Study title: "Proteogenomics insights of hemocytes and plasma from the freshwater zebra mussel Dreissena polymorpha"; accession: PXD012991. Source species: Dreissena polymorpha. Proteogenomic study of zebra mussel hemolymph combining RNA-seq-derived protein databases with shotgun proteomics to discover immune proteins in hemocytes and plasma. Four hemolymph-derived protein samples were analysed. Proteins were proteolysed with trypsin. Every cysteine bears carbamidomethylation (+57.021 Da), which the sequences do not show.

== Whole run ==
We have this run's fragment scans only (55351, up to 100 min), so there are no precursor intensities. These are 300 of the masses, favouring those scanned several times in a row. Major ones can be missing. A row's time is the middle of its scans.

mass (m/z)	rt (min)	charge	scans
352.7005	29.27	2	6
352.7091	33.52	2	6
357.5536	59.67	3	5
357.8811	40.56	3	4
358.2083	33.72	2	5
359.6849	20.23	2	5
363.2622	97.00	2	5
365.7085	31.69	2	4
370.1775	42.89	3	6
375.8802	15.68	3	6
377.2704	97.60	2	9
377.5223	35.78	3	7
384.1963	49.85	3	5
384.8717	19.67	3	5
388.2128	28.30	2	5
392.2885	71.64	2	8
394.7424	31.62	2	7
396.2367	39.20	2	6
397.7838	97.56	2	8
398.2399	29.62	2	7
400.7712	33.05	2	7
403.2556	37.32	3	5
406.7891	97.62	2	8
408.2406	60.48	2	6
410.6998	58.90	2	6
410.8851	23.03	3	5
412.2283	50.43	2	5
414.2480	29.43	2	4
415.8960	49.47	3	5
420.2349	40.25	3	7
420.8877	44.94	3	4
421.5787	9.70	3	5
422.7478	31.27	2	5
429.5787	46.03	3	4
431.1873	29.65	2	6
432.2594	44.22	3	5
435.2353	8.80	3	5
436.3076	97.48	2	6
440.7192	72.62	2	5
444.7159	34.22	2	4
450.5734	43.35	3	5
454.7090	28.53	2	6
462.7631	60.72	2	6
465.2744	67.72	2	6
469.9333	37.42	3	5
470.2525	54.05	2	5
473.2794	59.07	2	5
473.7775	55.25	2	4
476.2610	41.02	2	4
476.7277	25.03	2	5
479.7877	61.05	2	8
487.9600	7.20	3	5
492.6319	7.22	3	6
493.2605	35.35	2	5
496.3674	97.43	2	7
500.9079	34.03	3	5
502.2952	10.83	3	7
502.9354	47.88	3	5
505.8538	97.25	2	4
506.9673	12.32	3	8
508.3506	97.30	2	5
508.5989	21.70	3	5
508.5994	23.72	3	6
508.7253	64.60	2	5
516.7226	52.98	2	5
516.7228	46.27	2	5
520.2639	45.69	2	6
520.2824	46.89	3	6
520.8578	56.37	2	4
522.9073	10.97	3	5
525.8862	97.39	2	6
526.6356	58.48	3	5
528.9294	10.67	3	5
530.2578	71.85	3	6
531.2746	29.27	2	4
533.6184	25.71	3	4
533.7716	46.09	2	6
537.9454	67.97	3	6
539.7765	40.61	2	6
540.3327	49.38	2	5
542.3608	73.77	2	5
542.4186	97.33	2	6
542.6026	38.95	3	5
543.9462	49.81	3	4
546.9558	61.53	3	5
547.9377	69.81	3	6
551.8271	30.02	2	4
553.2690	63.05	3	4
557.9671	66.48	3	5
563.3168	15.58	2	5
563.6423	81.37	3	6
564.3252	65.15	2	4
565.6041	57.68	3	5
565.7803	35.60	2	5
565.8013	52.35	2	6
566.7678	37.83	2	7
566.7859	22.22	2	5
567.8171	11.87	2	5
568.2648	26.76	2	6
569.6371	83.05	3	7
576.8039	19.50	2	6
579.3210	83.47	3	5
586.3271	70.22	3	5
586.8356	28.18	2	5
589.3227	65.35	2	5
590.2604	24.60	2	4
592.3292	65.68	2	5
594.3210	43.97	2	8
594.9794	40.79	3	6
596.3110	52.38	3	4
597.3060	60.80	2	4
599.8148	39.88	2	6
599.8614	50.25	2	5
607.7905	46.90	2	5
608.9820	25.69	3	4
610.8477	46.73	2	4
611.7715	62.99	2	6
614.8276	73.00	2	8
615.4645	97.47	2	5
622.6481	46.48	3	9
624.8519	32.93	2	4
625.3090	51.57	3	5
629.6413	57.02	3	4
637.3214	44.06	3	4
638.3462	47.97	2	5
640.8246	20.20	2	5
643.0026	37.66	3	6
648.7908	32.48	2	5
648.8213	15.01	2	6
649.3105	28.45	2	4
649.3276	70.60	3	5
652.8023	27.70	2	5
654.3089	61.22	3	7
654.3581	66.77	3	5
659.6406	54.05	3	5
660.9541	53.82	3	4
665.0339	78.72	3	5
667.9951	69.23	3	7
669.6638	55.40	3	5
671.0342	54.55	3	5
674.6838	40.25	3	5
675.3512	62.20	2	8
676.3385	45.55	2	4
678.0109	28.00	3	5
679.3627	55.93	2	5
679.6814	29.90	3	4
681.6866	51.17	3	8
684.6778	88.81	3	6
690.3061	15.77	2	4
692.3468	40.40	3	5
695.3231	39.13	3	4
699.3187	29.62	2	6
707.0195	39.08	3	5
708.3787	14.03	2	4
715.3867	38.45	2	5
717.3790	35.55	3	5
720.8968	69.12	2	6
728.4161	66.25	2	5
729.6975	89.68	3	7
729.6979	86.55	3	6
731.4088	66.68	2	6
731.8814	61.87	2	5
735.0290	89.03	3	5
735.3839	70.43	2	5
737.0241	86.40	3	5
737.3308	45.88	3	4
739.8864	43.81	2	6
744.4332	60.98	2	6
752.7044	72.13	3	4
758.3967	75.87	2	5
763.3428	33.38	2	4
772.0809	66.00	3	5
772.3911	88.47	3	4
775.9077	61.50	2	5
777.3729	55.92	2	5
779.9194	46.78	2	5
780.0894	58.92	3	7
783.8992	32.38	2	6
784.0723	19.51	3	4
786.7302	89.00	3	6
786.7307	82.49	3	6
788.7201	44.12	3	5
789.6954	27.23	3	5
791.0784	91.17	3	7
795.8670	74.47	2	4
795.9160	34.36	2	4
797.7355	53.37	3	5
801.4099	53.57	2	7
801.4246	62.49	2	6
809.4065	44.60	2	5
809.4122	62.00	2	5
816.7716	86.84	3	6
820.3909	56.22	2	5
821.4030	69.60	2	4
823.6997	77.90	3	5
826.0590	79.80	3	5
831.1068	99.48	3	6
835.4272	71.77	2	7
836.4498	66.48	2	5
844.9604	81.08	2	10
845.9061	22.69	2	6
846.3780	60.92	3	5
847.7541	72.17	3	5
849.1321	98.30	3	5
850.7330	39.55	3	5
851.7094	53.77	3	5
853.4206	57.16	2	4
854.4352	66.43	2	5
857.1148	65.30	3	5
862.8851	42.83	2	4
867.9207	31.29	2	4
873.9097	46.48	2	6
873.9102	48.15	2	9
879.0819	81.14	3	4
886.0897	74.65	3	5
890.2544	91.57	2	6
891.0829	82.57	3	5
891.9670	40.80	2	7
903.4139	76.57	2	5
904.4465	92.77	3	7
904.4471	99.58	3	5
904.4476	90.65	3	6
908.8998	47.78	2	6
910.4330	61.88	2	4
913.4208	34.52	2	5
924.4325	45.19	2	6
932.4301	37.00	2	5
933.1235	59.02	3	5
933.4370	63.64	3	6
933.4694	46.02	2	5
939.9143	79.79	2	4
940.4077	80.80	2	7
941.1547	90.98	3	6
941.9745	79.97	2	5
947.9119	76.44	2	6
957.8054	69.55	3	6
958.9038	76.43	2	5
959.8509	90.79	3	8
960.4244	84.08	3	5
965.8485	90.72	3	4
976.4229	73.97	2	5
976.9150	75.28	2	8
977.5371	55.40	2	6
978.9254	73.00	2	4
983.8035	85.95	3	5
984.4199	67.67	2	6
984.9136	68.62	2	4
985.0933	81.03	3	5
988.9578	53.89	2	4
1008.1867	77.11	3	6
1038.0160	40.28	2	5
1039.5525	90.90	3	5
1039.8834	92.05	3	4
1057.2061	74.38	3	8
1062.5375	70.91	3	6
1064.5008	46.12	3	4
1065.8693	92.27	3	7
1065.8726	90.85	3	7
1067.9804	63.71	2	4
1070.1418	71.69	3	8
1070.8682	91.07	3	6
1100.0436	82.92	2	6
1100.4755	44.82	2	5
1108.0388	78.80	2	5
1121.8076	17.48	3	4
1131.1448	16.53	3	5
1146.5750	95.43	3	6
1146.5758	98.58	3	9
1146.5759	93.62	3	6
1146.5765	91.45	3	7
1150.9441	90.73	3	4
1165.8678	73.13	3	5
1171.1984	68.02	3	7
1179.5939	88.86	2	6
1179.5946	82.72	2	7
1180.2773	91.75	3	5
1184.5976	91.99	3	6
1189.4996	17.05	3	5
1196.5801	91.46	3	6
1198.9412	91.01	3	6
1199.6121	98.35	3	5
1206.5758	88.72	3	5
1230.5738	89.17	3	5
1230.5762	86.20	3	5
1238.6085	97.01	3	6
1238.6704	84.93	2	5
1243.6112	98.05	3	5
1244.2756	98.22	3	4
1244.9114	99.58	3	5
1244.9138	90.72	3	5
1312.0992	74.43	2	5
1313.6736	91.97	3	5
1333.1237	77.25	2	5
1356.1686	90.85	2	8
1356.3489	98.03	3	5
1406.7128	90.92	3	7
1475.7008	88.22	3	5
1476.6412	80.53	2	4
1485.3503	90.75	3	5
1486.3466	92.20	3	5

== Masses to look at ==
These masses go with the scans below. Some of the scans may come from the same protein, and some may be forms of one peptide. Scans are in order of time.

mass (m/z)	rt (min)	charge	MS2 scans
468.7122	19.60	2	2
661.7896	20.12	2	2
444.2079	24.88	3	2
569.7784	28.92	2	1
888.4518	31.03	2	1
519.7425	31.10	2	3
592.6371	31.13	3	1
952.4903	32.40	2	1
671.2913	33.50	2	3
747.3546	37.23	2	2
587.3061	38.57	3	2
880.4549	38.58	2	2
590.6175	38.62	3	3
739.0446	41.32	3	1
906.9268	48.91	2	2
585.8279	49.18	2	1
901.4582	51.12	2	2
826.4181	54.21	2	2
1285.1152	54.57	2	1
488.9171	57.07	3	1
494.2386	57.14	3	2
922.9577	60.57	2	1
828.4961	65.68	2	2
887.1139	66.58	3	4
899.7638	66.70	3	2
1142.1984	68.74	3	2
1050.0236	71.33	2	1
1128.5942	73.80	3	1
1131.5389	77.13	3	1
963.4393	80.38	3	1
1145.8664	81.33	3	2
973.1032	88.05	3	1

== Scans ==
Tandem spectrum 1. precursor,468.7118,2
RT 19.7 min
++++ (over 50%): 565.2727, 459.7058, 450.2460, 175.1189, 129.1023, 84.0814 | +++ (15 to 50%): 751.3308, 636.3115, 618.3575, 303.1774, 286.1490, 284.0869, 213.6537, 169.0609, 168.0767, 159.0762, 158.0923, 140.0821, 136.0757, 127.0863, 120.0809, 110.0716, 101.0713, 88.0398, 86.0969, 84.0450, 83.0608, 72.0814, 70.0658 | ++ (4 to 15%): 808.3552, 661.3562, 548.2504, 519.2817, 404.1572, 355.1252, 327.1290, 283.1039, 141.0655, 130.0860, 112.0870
Sequences that fit:
1. QGDADFQR, probability 0.99
Source protein: F-actin cross-linking protein (DPMN_090261, A0A9D4KXE1)
What each peak is:
84.0450,imm Q-NH3
88.0398,imm D
101.0713,a1
112.0870,imm R-NH3
120.0809,imm F
158.0923,a2
168.0767,b2-H2O
169.0609,b2-NH3
175.1189,y1
283.1039,b3-H2O
284.0869,b3-NH3
286.1490,y2-NH3
303.1774,y2
355.1252,b4-NH3
450.2460,y3
459.7058,p-H2O(2+)
548.2504,y4-NH3
565.2727,y4
636.3115,y5
751.3308,y6
808.3552,y7

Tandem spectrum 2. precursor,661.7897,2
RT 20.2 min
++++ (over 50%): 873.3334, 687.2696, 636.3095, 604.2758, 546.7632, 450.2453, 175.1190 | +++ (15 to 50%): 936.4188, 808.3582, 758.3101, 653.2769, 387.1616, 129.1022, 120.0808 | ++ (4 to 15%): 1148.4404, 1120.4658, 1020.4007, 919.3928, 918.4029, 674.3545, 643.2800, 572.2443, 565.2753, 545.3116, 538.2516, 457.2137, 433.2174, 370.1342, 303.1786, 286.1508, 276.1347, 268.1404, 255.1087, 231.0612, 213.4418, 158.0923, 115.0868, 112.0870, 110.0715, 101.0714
Relative to scan 1, this peptide measures about 386.16 Da heavier. Recurring here: scan 1's y1, y2, y3, y4, y5 and y7.
Sequences that fit:
1. DDRQGDADFQR, probability 0.99
Source protein: F-actin cross-linking protein (DPMN_090261, A0A9D4KXE1)
What each peak is:
101.0714,imm Q
112.0870,imm R-NH3
120.0808,imm F
158.0923,y1-NH3
175.1190,y1
231.0612,b2
276.1347,internal FQ
286.1508,y2-NH3
303.1786,y2
370.1342,b3-NH3
387.1616,b3
433.2174,y3-NH3
450.2453,y3
457.2137,internal DRQG
538.2516,y9-NH3(2+)
546.7632,y9(2+)
565.2753,y4
572.2443,b5
604.2758,y10(2+)
636.3095,y5
653.2769,p-NH3(2+)
687.2696,b6
758.3101,b7
808.3582,y7
873.3334,b8
918.4029,y8-H2O
919.3928,y8-NH3
936.4188,y8
1020.4007,b9

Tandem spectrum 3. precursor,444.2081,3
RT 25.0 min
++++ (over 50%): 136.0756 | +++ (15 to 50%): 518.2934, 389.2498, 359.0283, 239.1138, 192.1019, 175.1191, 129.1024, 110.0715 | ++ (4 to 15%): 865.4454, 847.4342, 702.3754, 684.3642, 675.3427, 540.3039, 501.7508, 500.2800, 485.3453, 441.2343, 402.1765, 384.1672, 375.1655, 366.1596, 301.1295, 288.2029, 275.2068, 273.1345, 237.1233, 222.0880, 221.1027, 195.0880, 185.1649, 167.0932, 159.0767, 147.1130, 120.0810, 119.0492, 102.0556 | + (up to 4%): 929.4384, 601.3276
Sequences that fit:
1. YTHYTM(ox)ETLR, probability 0.99
Source protein: F-actin cross-linking protein (DPMN_090261, A0A9D4KXE1)
What each peak is:
102.0556,imm E
110.0715,imm H
136.0756,imm Y
175.1191,y1
221.1027,internal TH-H2O
237.1233,a2
239.1138,internal TH
273.1345,internal HY-CO
288.2029,y2
301.1295,internal HY
384.1672,b3-H2O
389.2498,y3
402.1765,b3
500.2800,y4-H2O
518.2934,y4
601.3276,y5-CH4SO
702.3754,y6-CH4SO
865.4454,y7-CH4SO
929.4384,y7

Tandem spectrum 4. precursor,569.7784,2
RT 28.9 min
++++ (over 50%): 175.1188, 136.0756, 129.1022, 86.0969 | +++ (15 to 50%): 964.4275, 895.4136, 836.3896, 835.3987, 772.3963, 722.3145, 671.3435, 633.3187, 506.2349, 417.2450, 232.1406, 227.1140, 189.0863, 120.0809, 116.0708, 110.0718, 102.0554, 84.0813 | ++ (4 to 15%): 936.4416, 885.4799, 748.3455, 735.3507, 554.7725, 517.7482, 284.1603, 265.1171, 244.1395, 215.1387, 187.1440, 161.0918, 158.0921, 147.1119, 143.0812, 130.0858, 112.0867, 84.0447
Sequences that fit:
1. SRFDSELER, probability 0.99
Source protein: SHSP domain-containing protein (DPMN_013538, A0A9D4S2L9)
What each peak is:
84.0447,imm E-H2O
86.0969,imm L/I
102.0554,imm E
112.0867,imm R-NH3
120.0809,imm F
158.0921,y1-NH3
175.1188,y1
227.1140,b2-NH3
244.1395,b2
417.2450,y3
506.2349,b4
517.7482,y8-NH3(2+)
633.3187,y5
722.3145,b6
748.3455,y6
835.3987,b7
895.4136,y7
936.4416,a8
964.4275,b8

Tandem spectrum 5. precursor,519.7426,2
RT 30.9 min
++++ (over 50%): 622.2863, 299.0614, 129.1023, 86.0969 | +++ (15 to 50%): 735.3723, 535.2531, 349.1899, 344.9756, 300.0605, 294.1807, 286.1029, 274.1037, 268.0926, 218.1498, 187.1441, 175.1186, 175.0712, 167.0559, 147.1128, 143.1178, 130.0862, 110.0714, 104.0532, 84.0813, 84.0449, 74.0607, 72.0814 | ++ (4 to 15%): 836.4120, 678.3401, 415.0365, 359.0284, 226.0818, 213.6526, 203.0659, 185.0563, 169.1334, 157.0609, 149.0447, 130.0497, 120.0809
Sequences that fit:
1. DSTLSGEMAK, probability 0.99
Source protein: F-actin cross-linking protein (DPMN_090261, A0A9D4KXE1)
What each peak is:
74.0607,imm T
84.0449,imm E-H2O
84.0813,imm K-NH3
86.0969,imm L/I
104.0532,imm M
129.1023,y1-H2O
130.0862,y1-NH3
147.1128,y1
175.0712,a2
185.0563,b2-H2O
203.0659,b2
218.1498,y2
274.1037,internal SGE
286.1029,b3-H2O
349.1899,y3
535.2531,y5
622.2863,y6
735.3723,y7
836.4120,y8

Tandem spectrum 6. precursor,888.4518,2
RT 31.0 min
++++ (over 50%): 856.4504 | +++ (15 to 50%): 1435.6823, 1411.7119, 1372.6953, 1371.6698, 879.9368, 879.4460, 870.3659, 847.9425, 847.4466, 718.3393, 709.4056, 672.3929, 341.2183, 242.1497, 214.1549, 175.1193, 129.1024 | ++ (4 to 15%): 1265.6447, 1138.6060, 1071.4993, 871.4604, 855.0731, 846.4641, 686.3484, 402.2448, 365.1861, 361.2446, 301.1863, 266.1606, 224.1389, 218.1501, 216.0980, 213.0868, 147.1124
Sequences that fit:
1. QLVPQRDSTLSGEM(ox)AK, probability 0.90
Source protein: F-actin cross-linking protein (DPMN_090261, A0A9D4KXE1)
What each peak is:
129.1024,y1-H2O
147.1124,y1
214.1549,a2
218.1501,y2
224.1389,b2-H2O
242.1497,b2
301.1863,y3-CH4SO
341.2183,b3
365.1861,y3
686.3484,y13-CH4SO(2+)
718.3393,y13(2+)
856.4504,p-CH4SO(2+)
879.4460,p-H2O(2+)
879.9368,p-NH3(2+)
1138.6060,b10
1265.6447,b12-NH3
1411.7119,b13
1435.6823,y13

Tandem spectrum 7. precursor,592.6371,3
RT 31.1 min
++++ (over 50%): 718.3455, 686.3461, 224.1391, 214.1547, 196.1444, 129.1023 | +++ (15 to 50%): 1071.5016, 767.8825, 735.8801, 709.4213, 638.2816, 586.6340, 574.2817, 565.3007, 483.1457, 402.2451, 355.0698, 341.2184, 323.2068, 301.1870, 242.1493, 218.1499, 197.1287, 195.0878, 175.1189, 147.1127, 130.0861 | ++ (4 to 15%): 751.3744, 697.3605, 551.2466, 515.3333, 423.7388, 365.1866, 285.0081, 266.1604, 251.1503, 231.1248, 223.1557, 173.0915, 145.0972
Same neutral mass as scan 6, at another charge and at about the same time. Recurring here: that scan's b2, b3, y1, y2, y3 and y13(2+).
Sequences that fit:
1. QLVPQRDSTLSGEM(ox)AK, probability 0.99
Source protein: F-actin cross-linking protein (DPMN_090261, A0A9D4KXE1)
What each peak is:
129.1023,y1-H2O
130.0861,y1-NH3
147.1127,y1
197.1287,internal VP
214.1547,a2
218.1499,y2
224.1391,b2-H2O
242.1493,b2
301.1870,y3-CH4SO
323.2068,b3-H2O
341.2184,b3
365.1866,y3
551.2466,y5
574.2817,y6-CH4SO
586.6340,p-H2O(3+)
638.2816,y6
686.3461,y13-CH4SO(2+)
697.3605,b13-H2O(2+)
718.3455,y13(2+)
735.8801,y14-CH4SO(2+)
751.3744,y7
767.8825,y14(2+)

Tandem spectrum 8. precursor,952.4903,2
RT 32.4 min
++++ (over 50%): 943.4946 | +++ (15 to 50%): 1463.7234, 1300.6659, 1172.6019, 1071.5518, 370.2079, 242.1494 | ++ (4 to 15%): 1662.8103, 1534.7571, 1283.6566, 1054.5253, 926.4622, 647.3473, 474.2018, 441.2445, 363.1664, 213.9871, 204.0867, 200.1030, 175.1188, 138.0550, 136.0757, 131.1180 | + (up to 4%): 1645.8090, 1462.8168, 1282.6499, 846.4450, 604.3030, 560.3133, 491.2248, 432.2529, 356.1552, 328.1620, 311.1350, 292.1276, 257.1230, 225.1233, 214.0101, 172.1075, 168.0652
Sequences that fit: no reliable match

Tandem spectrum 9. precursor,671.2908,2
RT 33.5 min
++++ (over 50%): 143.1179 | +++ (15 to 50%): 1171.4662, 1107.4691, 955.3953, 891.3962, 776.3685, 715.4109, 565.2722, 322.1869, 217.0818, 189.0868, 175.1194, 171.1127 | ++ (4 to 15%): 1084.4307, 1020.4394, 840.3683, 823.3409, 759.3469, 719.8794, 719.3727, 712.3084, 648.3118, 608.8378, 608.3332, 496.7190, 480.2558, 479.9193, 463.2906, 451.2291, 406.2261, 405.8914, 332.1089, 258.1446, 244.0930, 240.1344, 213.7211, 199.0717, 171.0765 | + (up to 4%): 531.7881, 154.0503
Sequences that fit:
1. GISEDQM(ox)NEFR, probability 0.99
Source protein: F-actin cross-linking protein (DPMN_090261, A0A9D4KXE1)
What each peak is:
143.1179,a2
171.1127,b2
175.1194,y1
189.0868,internal SE-CO
199.0717,internal SE-H2O
217.0818,internal SE
240.1344,b3-H2O
244.0930,internal DQ
258.1446,b3
322.1869,y2
332.1089,internal SED
451.2291,y3
565.2722,y4
648.3118,y5-CH4SO
712.3084,y5
776.3685,y6-CH4SO
823.3409,y6-NH3
840.3683,y6
891.3962,y7-CH4SO
955.3953,y7
1020.4394,y8-CH4SO
1084.4307,y8
1107.4691,y9-CH4SO
1171.4662,y9

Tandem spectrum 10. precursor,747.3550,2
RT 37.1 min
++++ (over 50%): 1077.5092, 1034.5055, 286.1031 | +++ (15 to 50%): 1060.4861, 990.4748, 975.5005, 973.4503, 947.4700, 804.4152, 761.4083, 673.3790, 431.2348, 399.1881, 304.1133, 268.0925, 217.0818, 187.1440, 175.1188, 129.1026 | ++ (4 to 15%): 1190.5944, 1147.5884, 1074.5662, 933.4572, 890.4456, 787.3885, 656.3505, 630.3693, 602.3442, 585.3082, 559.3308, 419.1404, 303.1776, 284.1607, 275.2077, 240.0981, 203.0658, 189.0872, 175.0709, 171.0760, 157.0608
Against scan 5, this peptide measures about 455.22 Da heavier. Recurring here: scan 5's b2. Moved by the same mass: scan 5's y2 to 673.3790 (y5 here), y3 to 804.4152 (y6 here), y5 to 990.4748 (y8 here), y6 to 1077.5092 (y9 here), y7 to 1190.5944 (y10 here).
Sequences that fit:
1. DSTLSGEMAK(carb)QQR, probability 0.90
Source protein: F-actin cross-linking protein (DPMN_090261, A0A9D4KXE1)
What each peak is:
171.0760,internal ST-H2O
175.0709,a2
175.1188,y1
189.0872,internal ST
203.0658,b2
286.1031,b3-H2O
303.1776,y2
304.1133,b3
399.1881,b4-H2O
431.2348,y3
585.3082,y4-NH3
656.3505,y5-NH3
673.3790,y5
787.3885,y6-NH3
804.4152,y6
933.4572,y7
973.4503,y8-NH3
990.4748,y8
1060.4861,y9-NH3
1077.5092,y9
1190.5944,y10

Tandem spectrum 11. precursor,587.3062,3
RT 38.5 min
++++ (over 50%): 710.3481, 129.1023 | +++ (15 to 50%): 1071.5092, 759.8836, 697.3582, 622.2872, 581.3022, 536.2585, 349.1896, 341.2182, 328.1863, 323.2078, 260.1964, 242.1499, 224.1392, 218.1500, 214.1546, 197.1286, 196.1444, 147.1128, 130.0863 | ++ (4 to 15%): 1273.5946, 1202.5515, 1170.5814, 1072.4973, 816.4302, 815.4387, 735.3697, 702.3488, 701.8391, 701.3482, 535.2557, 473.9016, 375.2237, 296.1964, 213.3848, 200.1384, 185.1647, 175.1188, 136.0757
Against scan 6, this peptide measures about 15.99 Da lighter. Recurring here: that scan's b2, b3, y1 and y2. Shifted by that mass, divided by the ion's charge: scan 6's y3 to 349.1896, y13(2+) to 710.3481.
Sequences that fit:
1. QLVPQRDSTLSGEMAK, probability 0.99
Source protein: F-actin cross-linking protein (DPMN_090261, A0A9D4KXE1)
What each peak is:
129.1023,y1-H2O
130.0863,y1-NH3
147.1128,y1
197.1286,internal VP
200.1384,y2-H2O
214.1546,a2
218.1500,y2
224.1392,b2-H2O
242.1499,b2
323.2078,b3-H2O
341.2182,b3
349.1896,y3
473.9016,y13(3+)
535.2557,y5
581.3022,p-H2O(3+)
622.2872,y6
697.3582,b13-H2O(2+)
701.3482,y13-H2O(2+)
701.8391,y13-NH3(2+)
710.3481,y13(2+)
735.3697,y7
759.8836,y14(2+)
816.4302,y15(2+)

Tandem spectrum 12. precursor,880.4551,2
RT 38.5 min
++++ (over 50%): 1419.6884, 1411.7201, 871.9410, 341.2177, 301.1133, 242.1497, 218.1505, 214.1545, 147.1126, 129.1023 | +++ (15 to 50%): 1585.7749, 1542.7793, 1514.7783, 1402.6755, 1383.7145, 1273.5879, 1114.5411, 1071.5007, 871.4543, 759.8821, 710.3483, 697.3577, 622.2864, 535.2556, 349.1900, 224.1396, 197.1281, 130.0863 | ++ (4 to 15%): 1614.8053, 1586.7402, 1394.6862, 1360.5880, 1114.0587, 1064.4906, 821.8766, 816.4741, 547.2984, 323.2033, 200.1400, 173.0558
Same neutral mass as scan 11, in a different charge state and at about the same time. Shared peaks include scan 11's b3, y1, y2, y3, y5, y6, y13(2+) and y14(2+).
Sequences that fit:
1. QLVPQRDSTLSGEMAK, probability 0.90
Source protein: F-actin cross-linking protein (DPMN_090261, A0A9D4KXE1)
What each peak is:
129.1023,y1-H2O
130.0863,y1-NH3
147.1126,y1
197.1281,internal VP
200.1400,y2-H2O
214.1545,a2
218.1505,y2
224.1396,b2-H2O
242.1497,b2
341.2177,b3
349.1900,y3
535.2556,y5
622.2864,y6
697.3577,b13-H2O(2+)
710.3483,y13(2+)
759.8821,y14(2+)
871.4543,p-H2O(2+)
871.9410,p-NH3(2+)
1383.7145,a13
1394.6862,b13-NH3
1411.7201,b13
1419.6884,y13
1614.8053,y15-NH3

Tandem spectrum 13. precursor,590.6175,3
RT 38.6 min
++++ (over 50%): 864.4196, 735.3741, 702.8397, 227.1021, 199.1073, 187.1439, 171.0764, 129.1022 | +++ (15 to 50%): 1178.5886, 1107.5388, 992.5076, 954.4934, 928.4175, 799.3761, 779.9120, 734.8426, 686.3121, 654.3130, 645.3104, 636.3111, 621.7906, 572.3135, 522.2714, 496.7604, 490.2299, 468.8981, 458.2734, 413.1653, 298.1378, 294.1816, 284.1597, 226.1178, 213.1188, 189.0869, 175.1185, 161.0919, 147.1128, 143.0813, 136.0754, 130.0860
Sequences that fit:
1. STLPEADKEYNSIM(ox)R, probability 0.99
Source protein: F-actin cross-linking protein (DPMN_090261, A0A9D4KXE1)
What each peak is:
136.0754,imm Y
161.0919,a2
171.0764,b2-H2O
175.1185,y1
189.0869,b2
284.1597,b3-H2O
298.1378,internal PEA
413.1653,internal PEAD
458.2734,y4-CH4SO
490.2299,y12(3+)
522.2714,y4
572.3135,y5-CH4SO
621.7906,y10(2+)
636.3111,y5
654.3130,y11-CH4SO(2+)
686.3121,y11(2+)
702.8397,y12-CH4SO(2+)
734.8426,y12(2+)
735.3741,y6-CH4SO
799.3761,y6
864.4196,y7-CH4SO
928.4175,y7
992.5076,y8-CH4SO
1107.5388,y9-CH4SO

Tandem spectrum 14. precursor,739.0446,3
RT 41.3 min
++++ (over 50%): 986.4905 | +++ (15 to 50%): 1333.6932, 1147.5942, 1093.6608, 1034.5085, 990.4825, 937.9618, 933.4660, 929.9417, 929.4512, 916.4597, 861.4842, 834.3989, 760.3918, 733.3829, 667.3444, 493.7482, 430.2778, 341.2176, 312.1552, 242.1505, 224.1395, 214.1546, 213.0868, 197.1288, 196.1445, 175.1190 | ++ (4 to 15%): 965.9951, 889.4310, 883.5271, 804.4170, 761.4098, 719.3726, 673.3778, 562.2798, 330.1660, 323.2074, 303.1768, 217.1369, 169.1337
Against scan 10, this peptide measures about 721.42 Da heavier. The peaks in common include scan 10's y1, y2, y5, y6, y7 and y8.
Sequences that fit:
1. QLVPQRDSTLSGEMAK(carb)QQR, probability 0.70
Source protein: F-actin cross-linking protein (DPMN_090261, A0A9D4KXE1), if the peptide is right
What each peak is:
175.1190,y1
214.1546,a2
224.1395,b2-H2O
242.1505,b2
303.1768,y2
323.2074,b3-H2O
341.2176,b3
673.3778,y5
733.3829,p-NH3(3+)
804.4170,y6
889.4310,y15(2+)
929.4512,y16-NH3(2+)
933.4660,y7
937.9618,y16(2+)
990.4825,y8

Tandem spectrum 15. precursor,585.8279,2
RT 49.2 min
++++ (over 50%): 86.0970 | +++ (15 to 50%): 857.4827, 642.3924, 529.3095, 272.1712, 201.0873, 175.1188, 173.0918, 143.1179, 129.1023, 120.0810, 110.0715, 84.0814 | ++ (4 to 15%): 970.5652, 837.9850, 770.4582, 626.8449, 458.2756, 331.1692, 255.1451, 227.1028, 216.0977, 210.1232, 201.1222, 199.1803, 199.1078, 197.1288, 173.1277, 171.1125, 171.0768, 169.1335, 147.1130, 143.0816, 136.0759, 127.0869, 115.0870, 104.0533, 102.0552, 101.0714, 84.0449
Sequences that fit:
1. AEISQLASVPR, probability 0.99
Source protein: DNA-directed RNA polymerase subunit (DPMN_131751, A0A9D4FVI8)
What each peak is:
84.0449,imm E-H2O
86.0970,imm L/I
101.0714,imm Q
102.0552,imm E
169.1335,internal VP-CO
173.0918,a2
173.1277,internal IS-CO
175.1188,y1
197.1288,internal VP
201.0873,b2
201.1222,internal IS
216.0977,internal SQ
255.1451,y2-NH3
272.1712,y2
458.2756,y4
529.3095,y5
642.3924,y6
770.4582,y7
857.4827,y8
970.5652,y9

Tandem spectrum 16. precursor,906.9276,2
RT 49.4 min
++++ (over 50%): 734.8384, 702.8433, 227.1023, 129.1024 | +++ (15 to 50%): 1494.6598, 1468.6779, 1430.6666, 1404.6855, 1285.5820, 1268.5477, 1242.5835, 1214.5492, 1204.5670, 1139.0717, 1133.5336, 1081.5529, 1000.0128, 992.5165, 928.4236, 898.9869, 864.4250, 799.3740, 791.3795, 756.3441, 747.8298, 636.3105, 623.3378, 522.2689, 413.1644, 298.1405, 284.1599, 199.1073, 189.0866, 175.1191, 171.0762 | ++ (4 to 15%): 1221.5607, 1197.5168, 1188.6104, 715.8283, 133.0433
Against scan 13, the neutral mass is about 43.01 Da heavier. The peaks in common include scan 13's b2, y1, y4, y5, y6 and y7. Moved by the same mass, divided by the ion's charge: scan 13's y12(2+) to 756.3441.
Sequences that fit:
1. STLPEADK(carb)EYNSIM(ox)R, probability 0.90
Source protein: F-actin cross-linking protein (DPMN_090261, A0A9D4KXE1)
What each peak is:
171.0762,b2-H2O
175.1191,y1
189.0866,b2
284.1599,b3-H2O
298.1405,internal PEA
413.1644,internal PEAD
522.2689,y4
636.3105,y5
747.8298,y12-NH3(2+)
756.3441,y12(2+)
799.3740,y6
864.4250,y7-CH4SO
928.4236,y7
1197.5168,y9-NH3
1214.5492,y9
1268.5477,y10-NH3
1285.5820,y10
1494.6598,y12-NH3

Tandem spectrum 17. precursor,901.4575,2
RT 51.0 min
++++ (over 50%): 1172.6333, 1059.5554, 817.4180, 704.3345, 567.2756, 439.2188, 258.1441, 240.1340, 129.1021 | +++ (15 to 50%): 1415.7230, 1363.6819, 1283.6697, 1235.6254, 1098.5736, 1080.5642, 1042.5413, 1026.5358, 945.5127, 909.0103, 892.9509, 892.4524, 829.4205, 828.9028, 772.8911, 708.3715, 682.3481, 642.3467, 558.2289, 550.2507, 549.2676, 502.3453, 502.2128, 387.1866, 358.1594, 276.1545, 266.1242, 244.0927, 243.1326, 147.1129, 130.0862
Sequences that fit:
1. GSLEDQLNKLHQYEK, probability 0.99
Source protein: F-actin cross-linking protein (DPMN_090261, A0A9D4KXE1)
What each peak is:
129.1021,y1-H2O
130.0862,y1-NH3
147.1129,y1
240.1340,b3-H2O
243.1326,internal LE
244.0927,internal DQ
258.1441,b3
266.1242,internal HQ
276.1545,y2
358.1594,internal LED
387.1866,b4
439.2188,y3
502.2128,b5
549.2676,y4-H2O
550.2507,y4-NH3
558.2289,internal HQYE
567.2756,y4
682.3481,b12(2+)
704.3345,y5
708.3715,y11(2+)
772.8911,y12(2+)
817.4180,y6
829.4205,y13(2+)
892.4524,p-H2O(2+)
892.9509,p-H2O(2+)+i
945.5127,y7
1059.5554,y8
1080.5642,b10-H2O
1098.5736,b10
1172.6333,y9
1235.6254,b11
1283.6697,y10-NH3
1363.6819,b12
1415.7230,y11

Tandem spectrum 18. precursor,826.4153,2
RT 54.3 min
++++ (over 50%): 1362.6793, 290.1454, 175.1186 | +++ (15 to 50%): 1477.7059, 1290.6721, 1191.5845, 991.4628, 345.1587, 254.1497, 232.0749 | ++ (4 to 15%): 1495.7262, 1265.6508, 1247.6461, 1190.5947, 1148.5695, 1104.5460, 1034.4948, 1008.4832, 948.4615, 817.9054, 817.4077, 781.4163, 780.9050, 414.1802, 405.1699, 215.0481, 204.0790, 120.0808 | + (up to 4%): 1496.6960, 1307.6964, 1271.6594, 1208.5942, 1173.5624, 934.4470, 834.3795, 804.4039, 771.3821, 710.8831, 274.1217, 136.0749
Sequences that fit:
1. ACLVSLGYNIRDDR, probability 0.99
Source protein: F-actin cross-linking protein (DPMN_090261, A0A9D4KXE1)
What each peak is:
136.0749,imm Y
175.1186,y1
204.0790,a2
232.0749,b2
274.1217,internal CL
290.1454,y2
345.1587,b3
405.1699,y3
710.8831,y12(2+)
817.4077,p-H2O(2+)
817.9054,p-NH3(2+)
991.4628,y8-NH3
1008.4832,y8
1104.5460,y9-NH3
1190.5947,y10-H2O
1208.5942,y10
1247.6461,b11
1362.6793,b12
1477.7059,b13

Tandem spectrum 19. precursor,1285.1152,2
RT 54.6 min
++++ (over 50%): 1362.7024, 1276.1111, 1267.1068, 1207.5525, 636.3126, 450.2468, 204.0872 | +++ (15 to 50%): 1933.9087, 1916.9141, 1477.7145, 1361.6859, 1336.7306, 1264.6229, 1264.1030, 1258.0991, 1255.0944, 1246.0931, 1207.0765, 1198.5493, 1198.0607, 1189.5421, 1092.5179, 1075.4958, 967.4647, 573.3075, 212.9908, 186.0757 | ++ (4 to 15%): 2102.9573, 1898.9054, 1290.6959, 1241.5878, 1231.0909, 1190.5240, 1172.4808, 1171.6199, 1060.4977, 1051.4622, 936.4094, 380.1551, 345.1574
Compared with scan 18, the neutral mass is about 917.40 Da heavier. Recurring here: scan 18's b3, b12 and b13. Moved by the same mass: scan 18's y1 to 1092.5179 (y9 here), y2 to 1207.5525 (y10 here).
Sequences that fit:
1. ACLVSLGYNIRDDRQGDADFQR, probability 0.90
Source protein: F-actin cross-linking protein (DPMN_090261, A0A9D4KXE1)
What each peak is:
345.1574,b3
450.2468,y3
636.3126,y5
936.4094,y8
967.4647,b17(2+)
1060.4977,b19(2+)
1075.4958,y9-NH3
1092.5179,y9
1189.5421,y10-H2O
1190.5240,y10-NH3
1198.0607,b21(2+)
1207.5525,y10
1276.1111,p-H2O(2+)
1362.7024,b12
1477.7145,b13
1916.9141,b17-NH3
1933.9087,b17
2102.9573,b19-NH3

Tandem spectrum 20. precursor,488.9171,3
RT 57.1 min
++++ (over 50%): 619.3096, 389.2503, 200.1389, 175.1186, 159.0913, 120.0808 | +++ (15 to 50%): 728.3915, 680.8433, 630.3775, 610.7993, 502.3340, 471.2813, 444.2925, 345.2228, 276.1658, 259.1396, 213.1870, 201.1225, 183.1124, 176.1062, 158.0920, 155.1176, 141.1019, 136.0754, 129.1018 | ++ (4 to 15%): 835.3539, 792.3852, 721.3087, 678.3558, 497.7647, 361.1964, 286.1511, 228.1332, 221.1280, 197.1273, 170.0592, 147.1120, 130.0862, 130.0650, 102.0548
Sequences that fit:
1. NINEVENQILTR with a sodium ion in place of a proton (+21.982 Da); the site is not settled, probability 0.90
Source protein: F-actin cross-linking protein (DPMN_090261, A0A9D4KXE1)
What each peak is:
102.0548,imm E
158.0920,y1-NH3
175.1186,y1
200.1389,a2
228.1332,b2
259.1396,y2-NH3
276.1658,y2
389.2503,y3
502.3340,y4
610.7993,y10-NH3(2+)
619.3096,y10(2+)
721.3087,b6
835.3539,b7

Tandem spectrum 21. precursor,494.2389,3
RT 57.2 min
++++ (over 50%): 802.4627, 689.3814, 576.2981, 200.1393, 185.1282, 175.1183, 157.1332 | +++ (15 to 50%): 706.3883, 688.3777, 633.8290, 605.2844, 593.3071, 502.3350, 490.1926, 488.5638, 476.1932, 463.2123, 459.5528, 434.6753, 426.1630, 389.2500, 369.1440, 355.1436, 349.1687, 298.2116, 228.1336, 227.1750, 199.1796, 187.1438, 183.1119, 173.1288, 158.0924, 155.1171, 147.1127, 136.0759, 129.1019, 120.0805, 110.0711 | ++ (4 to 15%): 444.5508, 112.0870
Sequences that fit:
1. NINEVENQILTR, carrying a calcium ion in place of two protons (+37.947 Da) at an undetermined site, probability 0.40
Source protein: F-actin cross-linking protein (DPMN_090261, A0A9D4KXE1), if the peptide is right
What each peak is:
112.0870,imm R-NH3
158.0924,y1-NH3
175.1183,y1
200.1393,a2
228.1336,b2
389.2500,y3
488.5638,p-NH3(3+)
502.3350,y4

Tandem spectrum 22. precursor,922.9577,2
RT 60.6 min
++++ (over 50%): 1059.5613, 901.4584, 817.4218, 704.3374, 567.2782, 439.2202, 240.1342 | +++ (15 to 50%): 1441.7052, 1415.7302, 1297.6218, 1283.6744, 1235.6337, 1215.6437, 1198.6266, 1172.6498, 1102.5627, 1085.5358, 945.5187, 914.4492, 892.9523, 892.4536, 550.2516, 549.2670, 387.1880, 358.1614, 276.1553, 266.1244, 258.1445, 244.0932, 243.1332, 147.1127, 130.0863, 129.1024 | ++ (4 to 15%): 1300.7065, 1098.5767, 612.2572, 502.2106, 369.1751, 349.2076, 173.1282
Compared with scan 17, the neutral mass is about 43.00 Da heavier. Recurring here: scan 17's b4, b5, y1, y2, y3, y4, y5 and y6. Moved by the same mass: that scan's y8 to 1102.5627, y9 to 1215.6437.
Sequences that fit:
1. GSLEDQLNK(carb)LHQYEK, probability 0.80
Source protein: F-actin cross-linking protein (DPMN_090261, A0A9D4KXE1), if the peptide is right
What each peak is:
129.1024,y1-H2O
130.0863,y1-NH3
147.1127,y1
240.1342,b3-H2O
243.1332,internal LE
244.0932,internal DQ
258.1445,b3
266.1244,internal HQ
276.1553,y2
358.1614,internal LED
369.1751,b4-H2O
387.1880,b4
439.2202,y3
502.2106,b5
549.2670,y4-H2O
550.2516,y4-NH3
567.2782,y4
612.2572,b6-H2O
704.3374,y5
817.4218,y6
914.4492,p-NH3(2+)
1085.5358,y8-NH3
1102.5627,y8
1198.6266,y9-NH3
1215.6437,y9
1441.7052,y11-NH3

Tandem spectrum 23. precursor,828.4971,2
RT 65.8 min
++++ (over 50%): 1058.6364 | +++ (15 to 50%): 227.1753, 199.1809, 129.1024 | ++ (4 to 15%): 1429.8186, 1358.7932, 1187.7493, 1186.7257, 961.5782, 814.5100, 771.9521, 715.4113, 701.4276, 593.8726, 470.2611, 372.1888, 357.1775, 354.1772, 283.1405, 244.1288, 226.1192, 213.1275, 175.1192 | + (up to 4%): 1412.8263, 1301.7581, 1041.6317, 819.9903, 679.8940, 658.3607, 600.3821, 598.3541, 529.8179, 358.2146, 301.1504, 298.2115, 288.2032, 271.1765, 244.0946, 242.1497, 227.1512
Sequences that fit:
1. ILAGDKPFITAQILR, probability 0.99
Source protein: F-actin cross-linking protein (DPMN_090261, A0A9D4KXE1)
What each peak is:
175.1192,y1
199.1809,a2
227.1753,b2
242.1497,internal QI
244.0946,internal AGD
244.1288,internal DK
271.1765,y2-NH3
288.2032,y2
298.2115,b3
301.1504,internal GDK
357.1775,internal LAGD
358.2146,internal PFI
372.1888,internal AGDK
470.2611,b5
529.8179,y9(2+)
593.8726,y10(2+)
598.3541,b6
600.3821,y5
679.8940,y12(2+)
701.4276,y6
715.4113,y13(2+)
771.9521,y14(2+)
814.5100,y7
819.9903,p-NH3(2+)
961.5782,y8
1058.6364,y9
1186.7257,y10
1301.7581,y11
1358.7932,y12
1429.8186,y13

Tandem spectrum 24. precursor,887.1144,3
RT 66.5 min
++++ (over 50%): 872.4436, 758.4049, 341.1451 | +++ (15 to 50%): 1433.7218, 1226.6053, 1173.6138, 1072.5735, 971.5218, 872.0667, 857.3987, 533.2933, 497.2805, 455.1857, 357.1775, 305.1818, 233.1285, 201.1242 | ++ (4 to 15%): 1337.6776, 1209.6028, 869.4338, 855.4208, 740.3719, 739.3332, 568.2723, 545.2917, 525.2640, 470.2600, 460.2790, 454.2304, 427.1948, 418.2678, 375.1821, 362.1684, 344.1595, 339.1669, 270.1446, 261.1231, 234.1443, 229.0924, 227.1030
Sequences that fit:
1. LSSSIGINNPENPYTTVNPQDIASK, probability 0.99
Source protein: F-actin cross-linking protein (DPMN_090261, A0A9D4KXE1)
What each peak is:
201.1242,b2
227.1030,internal PE
229.0924,internal NN
233.1285,internal PY-CO
234.1443,y2
261.1231,internal PY
270.1446,b3-H2O
305.1818,y3
341.1451,internal NPE
344.1595,internal PYT-H2O
357.1775,b4-H2O
362.1684,internal PYT
375.1821,b4
418.2678,y4
454.2304,internal PQDI
455.1857,internal NNPE
470.2600,b5-H2O
525.2640,internal PQDIA
533.2933,y5
545.2917,b6
758.4049,y7
855.4208,y8-NH3
869.4338,b9-NH3
872.4436,y8
971.5218,y9
1072.5735,y10
1173.6138,y11
1226.6053,b12
1433.7218,y13

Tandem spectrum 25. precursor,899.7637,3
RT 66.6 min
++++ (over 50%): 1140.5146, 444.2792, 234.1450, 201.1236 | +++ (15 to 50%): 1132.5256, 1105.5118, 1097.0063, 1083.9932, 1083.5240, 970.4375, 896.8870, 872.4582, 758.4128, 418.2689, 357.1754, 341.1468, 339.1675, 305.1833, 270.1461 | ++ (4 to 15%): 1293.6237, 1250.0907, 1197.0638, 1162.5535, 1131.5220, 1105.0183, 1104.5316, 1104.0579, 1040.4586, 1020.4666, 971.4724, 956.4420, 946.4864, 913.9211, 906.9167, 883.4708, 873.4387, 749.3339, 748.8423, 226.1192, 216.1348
Sequences that fit:
1. LSSSIGINNPENPYTTVNPQDIASK plus a potassium ion in place of a proton (+37.956 Da), site not determined, probability 0.40
Source protein: F-actin cross-linking protein (DPMN_090261, A0A9D4KXE1), if the peptide is right
What each peak is:
201.1236,b2
216.1348,y2-H2O
226.1192,internal PQ
234.1450,y2
270.1461,b3-H2O
305.1833,y3
341.1468,internal PQD
357.1754,b4-H2O
418.2689,y4
758.4128,y7
872.4582,y8
1020.4666,y18(2+)
1097.0063,y20-NH3(2+)
1105.5118,y20(2+)
1132.5256,b11-H2O
1197.0638,y22-NH3(2+)

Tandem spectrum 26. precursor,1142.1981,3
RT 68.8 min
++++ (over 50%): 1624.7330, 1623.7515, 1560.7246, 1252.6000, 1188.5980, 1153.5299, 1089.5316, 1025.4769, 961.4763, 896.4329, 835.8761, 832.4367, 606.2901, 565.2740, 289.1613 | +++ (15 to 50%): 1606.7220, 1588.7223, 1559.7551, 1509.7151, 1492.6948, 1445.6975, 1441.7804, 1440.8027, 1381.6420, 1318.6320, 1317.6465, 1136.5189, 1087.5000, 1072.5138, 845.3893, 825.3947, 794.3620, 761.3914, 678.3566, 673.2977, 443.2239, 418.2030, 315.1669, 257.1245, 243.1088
Sequences that fit:
1. SVQQYKPHM(ox)DDLETINQEVQEAM(ox)IFENR, probability 0.99
Source protein: F-actin cross-linking protein (DPMN_090261, A0A9D4KXE1)
What each peak is:
243.1088,internal NQ
257.1245,internal QQ
289.1613,y2
315.1669,b3
418.2030,y3
443.2239,b4
565.2740,y4
606.2901,b5
673.2977,b11(2+)
678.3566,y5
761.3914,y6-CH4SO
794.3620,b13(2+)
825.3947,y6
832.4367,y7-CH4SO
835.8761,b14-H2O(2+)
896.4329,y7
961.4763,y8-CH4SO
1025.4769,y8
1089.5316,y9-CH4SO
1136.5189,b19(2+)
1153.5299,y9
1188.5980,y10-CH4SO
1252.6000,y10
1317.6465,y11-CH4SO
1381.6420,y11
1445.6975,y12-CH4SO
1492.6948,y12-NH3
1509.7151,y12
1559.7551,y13-CH4SO
1606.7220,y13-NH3
1623.7515,y13

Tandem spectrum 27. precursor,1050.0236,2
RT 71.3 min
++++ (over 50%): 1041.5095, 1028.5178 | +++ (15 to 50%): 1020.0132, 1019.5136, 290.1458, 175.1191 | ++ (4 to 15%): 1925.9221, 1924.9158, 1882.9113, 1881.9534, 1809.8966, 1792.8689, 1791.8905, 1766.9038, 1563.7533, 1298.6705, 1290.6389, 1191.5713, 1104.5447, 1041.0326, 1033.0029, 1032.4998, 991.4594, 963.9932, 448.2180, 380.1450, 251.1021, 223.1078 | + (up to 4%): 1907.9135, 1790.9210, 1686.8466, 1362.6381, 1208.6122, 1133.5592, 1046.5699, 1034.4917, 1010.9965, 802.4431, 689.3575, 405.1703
Sequences that fit:
1. (carb)-EFKACLVSLGYNIRDDR, probability 0.35
Source protein: F-actin cross-linking protein (DPMN_090261, A0A9D4KXE1), if the peptide is right
What each peak is:
175.1191,y1
290.1458,y2
405.1703,y3
448.2180,b3
963.9932,y16(2+)
991.4594,y8-NH3
1041.5095,p-NH3(2+)
1104.5447,y9-NH3
1191.5713,y10-NH3
1208.6122,y10
1290.6389,y11-NH3
1563.7533,y13-NH3
1791.8905,b15-H2O
1792.8689,b15-NH3
1809.8966,b15
1907.9135,b16-NH3
1924.9158,b16
1925.9221,b16+i

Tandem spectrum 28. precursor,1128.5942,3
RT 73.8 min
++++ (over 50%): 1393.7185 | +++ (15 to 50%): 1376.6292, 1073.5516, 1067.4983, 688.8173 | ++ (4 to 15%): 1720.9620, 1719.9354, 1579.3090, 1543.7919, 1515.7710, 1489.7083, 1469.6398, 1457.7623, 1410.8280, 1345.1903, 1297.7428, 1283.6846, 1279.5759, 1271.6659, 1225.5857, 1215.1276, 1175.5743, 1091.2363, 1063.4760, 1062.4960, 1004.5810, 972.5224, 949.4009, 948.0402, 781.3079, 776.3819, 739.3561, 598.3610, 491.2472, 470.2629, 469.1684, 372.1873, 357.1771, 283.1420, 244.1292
Against scan 23, this peptide measures about 1727.78 Da heavier. The peaks in common include that scan's b5 and b6. Moved by the same mass, divided by the ion's charge: scan 23's y9(2+) to 1393.7185 (y23(2+) here), y10(2+) to 1457.7623 (y24(2+) here), y12(2+) to 1543.7919 (y26(2+) here), y13(2+) to 1579.3090 (y27(2+) here).
Sequences that fit:
1. ILAGDKPFITAQILRQELPPDQAEYCIQR, probability 0.90
Source protein: F-actin cross-linking protein (DPMN_090261, A0A9D4KXE1)
What each peak is:
244.1292,internal DK
357.1771,internal LAGD
372.1873,internal AGDK
470.2629,b5
598.3610,b6
688.8173,y11(2+)
739.3561,y5
948.0402,b17(2+)
1004.5810,b18(2+)
1067.4983,y8
1215.1276,y20(2+)
1271.6659,y21(2+)
1279.5759,y10
1345.1903,y22(2+)
1376.6292,y11
1393.7185,y23(2+)
1457.7623,y24(2+)
1489.7083,y12
1543.7919,y26(2+)
1579.3090,y27(2+)

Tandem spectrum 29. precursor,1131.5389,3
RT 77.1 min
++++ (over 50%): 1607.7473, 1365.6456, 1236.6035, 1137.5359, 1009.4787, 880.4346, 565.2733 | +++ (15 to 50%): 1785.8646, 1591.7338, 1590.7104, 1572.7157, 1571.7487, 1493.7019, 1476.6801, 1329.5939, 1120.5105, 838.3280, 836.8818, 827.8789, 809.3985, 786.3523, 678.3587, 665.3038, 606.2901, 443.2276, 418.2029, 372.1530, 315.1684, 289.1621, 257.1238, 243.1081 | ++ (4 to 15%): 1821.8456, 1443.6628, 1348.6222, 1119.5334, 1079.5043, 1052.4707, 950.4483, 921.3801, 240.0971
Against scan 26, the neutral mass is about 31.98 Da lighter. Shared peaks include that scan's b3, b4, b5, y2, y3, y4 and y5.
Sequences that fit:
1. SVQQYKPHMDDLETINQEVQEAMIFENR, probability 0.99
Source protein: F-actin cross-linking protein (DPMN_090261, A0A9D4KXE1)
What each peak is:
243.1081,internal NQ
257.1238,internal QQ
289.1621,y2
315.1684,b3
372.1530,internal NQE
418.2029,y3
443.2276,b4
565.2733,y4
606.2901,b5
665.3038,b11(2+)
678.3587,y5
786.3523,b13(2+)
809.3985,y6
827.8789,b14-H2O(2+)
836.8818,b14(2+)
880.4346,y7
950.4483,b16(2+)
1009.4787,y8
1119.5334,y9-H2O
1120.5105,y9-NH3
1137.5359,y9
1236.6035,y10
1329.5939,b11
1348.6222,y11-NH3
1365.6456,y11
1476.6801,y12-NH3
1493.7019,y12
1590.7104,y13-NH3
1607.7473,y13
1785.8646,b15

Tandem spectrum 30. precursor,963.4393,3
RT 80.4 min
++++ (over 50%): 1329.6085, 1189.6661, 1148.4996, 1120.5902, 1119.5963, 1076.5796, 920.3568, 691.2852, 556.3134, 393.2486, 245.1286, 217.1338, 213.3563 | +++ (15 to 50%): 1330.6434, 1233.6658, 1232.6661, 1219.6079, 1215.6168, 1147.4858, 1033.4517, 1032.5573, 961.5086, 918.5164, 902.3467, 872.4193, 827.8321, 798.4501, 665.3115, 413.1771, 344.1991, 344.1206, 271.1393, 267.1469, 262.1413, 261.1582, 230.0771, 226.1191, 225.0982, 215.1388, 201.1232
Sequences that fit: unassigned

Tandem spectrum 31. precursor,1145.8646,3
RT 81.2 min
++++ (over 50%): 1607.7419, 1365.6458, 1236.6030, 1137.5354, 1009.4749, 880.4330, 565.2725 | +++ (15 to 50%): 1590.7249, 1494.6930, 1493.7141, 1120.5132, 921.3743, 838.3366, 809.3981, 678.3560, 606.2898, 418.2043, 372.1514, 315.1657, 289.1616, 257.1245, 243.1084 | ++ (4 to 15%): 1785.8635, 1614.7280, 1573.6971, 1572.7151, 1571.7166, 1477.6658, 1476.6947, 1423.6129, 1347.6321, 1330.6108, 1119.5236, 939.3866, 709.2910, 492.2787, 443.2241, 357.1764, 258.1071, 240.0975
Compared with scan 29, the neutral mass is about 42.98 Da heavier. Shared peaks include scan 29's y6, y7, y8, y9, y10, y11, y12 and y13.
Sequences that fit:
1. SVQQYK(carb)PHMDDLETINQEVQEAMIFENR, probability 0.90
Source protein: F-actin cross-linking protein (DPMN_090261, A0A9D4KXE1)
What each peak is:
240.0975,internal QE-H2O
243.1084,internal NQ
257.1245,internal QQ
258.1071,internal QE
289.1616,y2
315.1657,b3
357.1764,internal QEV
372.1514,internal NQE
418.2043,y3
443.2241,b4
565.2725,y4
606.2898,b5
678.3560,y5
809.3981,y6
880.4330,y7
1009.4749,y8
1119.5236,y9-H2O
1120.5132,y9-NH3
1137.5354,y9
1236.6030,y10
1347.6321,y11-H2O
1365.6458,y11
1493.7141,y12
1590.7249,y13-NH3
1607.7419,y13
1614.7280,b13

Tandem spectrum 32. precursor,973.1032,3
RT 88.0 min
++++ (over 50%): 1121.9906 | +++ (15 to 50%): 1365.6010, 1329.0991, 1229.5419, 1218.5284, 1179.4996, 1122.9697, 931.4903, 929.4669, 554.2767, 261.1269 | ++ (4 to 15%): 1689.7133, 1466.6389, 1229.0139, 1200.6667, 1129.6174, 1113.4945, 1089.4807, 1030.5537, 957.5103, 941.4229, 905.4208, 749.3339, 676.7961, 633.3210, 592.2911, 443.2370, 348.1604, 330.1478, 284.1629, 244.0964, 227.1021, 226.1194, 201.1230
Sequences that fit:
1. IM(ox)SIVDPNHSGYVTFECFLDFMTR + a sodium ion in place of a proton (+21.982 Da) (site open), probability 0.40
Source protein: F-actin cross-linking protein (DPMN_090261, A0A9D4KXE1), if the peptide is right
What each peak is:
201.1230,internal SI
261.1269,b2
284.1629,b3-CH4SO
330.1478,b3-H2O
348.1604,b3
443.2370,b4-H2O
554.2767,y4
633.3210,b6-CH4SO
676.7961,b12(2+)
929.4669,y7
1089.4807,y8
1179.4996,y19(2+)
1218.5284,y9
1229.0139,y20(2+)
1329.0991,y22(2+)
1365.6010,y10
1466.6389,y11

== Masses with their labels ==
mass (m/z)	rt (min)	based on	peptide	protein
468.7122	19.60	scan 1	QGDADFQR	F-actin cross-linking protein (A0A9D4KXE1)
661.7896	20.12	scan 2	DDRQGDADFQR	F-actin cross-linking protein (A0A9D4KXE1)
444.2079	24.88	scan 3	YTHYTM(ox)ETLR	F-actin cross-linking protein (A0A9D4KXE1)
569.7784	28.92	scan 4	SRFDSELER	SHSP domain-containing protein (A0A9D4S2L9)
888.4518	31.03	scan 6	QLVPQRDSTLSGEM(ox)AK	F-actin cross-linking protein (A0A9D4KXE1)
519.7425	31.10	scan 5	DSTLSGEMAK	F-actin cross-linking protein (A0A9D4KXE1)
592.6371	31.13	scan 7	QLVPQRDSTLSGEM(ox)AK	F-actin cross-linking protein (A0A9D4KXE1)
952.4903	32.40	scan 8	unlabelled	-
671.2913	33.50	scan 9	GISEDQM(ox)NEFR	F-actin cross-linking protein (A0A9D4KXE1)
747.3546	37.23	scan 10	DSTLSGEMAK(carb)QQR	F-actin cross-linking protein (A0A9D4KXE1)
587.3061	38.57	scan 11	QLVPQRDSTLSGEMAK	F-actin cross-linking protein (A0A9D4KXE1)
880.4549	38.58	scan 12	QLVPQRDSTLSGEMAK	F-actin cross-linking protein (A0A9D4KXE1)
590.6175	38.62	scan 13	STLPEADKEYNSIM(ox)R	F-actin cross-linking protein (A0A9D4KXE1)
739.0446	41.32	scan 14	QLVPQRDSTLSGEMAK(carb)QQR (uncertain)	F-actin cross-linking protein (A0A9D4KXE1), if the peptide is right
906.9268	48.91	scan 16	STLPEADK(carb)EYNSIM(ox)R	F-actin cross-linking protein (A0A9D4KXE1)
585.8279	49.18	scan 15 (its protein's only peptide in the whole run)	AEISQLASVPR	DNA-directed RNA polymerase subunit (A0A9D4FVI8) (rests on one peptide)
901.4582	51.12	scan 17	GSLEDQLNKLHQYEK	F-actin cross-linking protein (A0A9D4KXE1)
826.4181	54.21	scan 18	ACLVSLGYNIRDDR	F-actin cross-linking protein (A0A9D4KXE1)
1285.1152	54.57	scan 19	ACLVSLGYNIRDDRQGDADFQR	F-actin cross-linking protein (A0A9D4KXE1)
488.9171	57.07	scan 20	NINEVENQILTR with a sodium ion in place of a proton (+21.982 Da) (unlocalised)	F-actin cross-linking protein (A0A9D4KXE1)
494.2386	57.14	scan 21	NINEVENQILTR and a calcium ion in place of two protons (+37.947 Da), position not fixed by the fragments (only a guess)	F-actin cross-linking protein (A0A9D4KXE1), if the peptide is right
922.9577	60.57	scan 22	GSLEDQLNK(carb)LHQYEK (uncertain)	F-actin cross-linking protein (A0A9D4KXE1), if the peptide is right
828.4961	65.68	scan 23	ILAGDKPFITAQILR	F-actin cross-linking protein (A0A9D4KXE1)
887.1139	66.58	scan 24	LSSSIGINNPENPYTTVNPQDIASK	F-actin cross-linking protein (A0A9D4KXE1)
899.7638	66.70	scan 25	LSSSIGINNPENPYTTVNPQDIASK with a potassium ion in place of a proton (+37.956 Da); the site is not settled (only a guess)	F-actin cross-linking protein (A0A9D4KXE1), if the peptide is right
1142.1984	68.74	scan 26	SVQQYKPHM(ox)DDLETINQEVQEAM(ox)IFENR	F-actin cross-linking protein (A0A9D4KXE1)
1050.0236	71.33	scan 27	(carb)-EFKACLVSLGYNIRDDR (only a guess)	F-actin cross-linking protein (A0A9D4KXE1), if the peptide is right
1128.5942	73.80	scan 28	ILAGDKPFITAQILRQELPPDQAEYCIQR	F-actin cross-linking protein (A0A9D4KXE1)
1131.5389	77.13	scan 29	SVQQYKPHMDDLETINQEVQEAMIFENR	F-actin cross-linking protein (A0A9D4KXE1)
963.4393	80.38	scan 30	unlabelled	-
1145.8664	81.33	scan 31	SVQQYK(carb)PHMDDLETINQEVQEAMIFENR	F-actin cross-linking protein (A0A9D4KXE1)
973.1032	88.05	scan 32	IM(ox)SIVDPNHSGYVTFECFLDFMTR and a sodium ion in place of a proton (+21.982 Da), position not fixed by the fragments (only a guess)	F-actin cross-linking protein (A0A9D4KXE1), if the peptide is right

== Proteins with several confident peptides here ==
- Scans 1, 2, 3, 5, 6, 7, 9, 10, 11, 12, 13, 16, 17, 18, 19, 20, 23, 24, 26, 28, 29 and 31: 16 peptides of F-actin cross-linking protein (DPMN_090261, A0A9D4KXE1). These scans cover residues 555-569, 577-601, 607-625, 660-712, 725-736, 740-750, 771-792 and 833-861 of its 927 residues. Scans 14, 21, 22, 25, 27 and 32 may belong here too.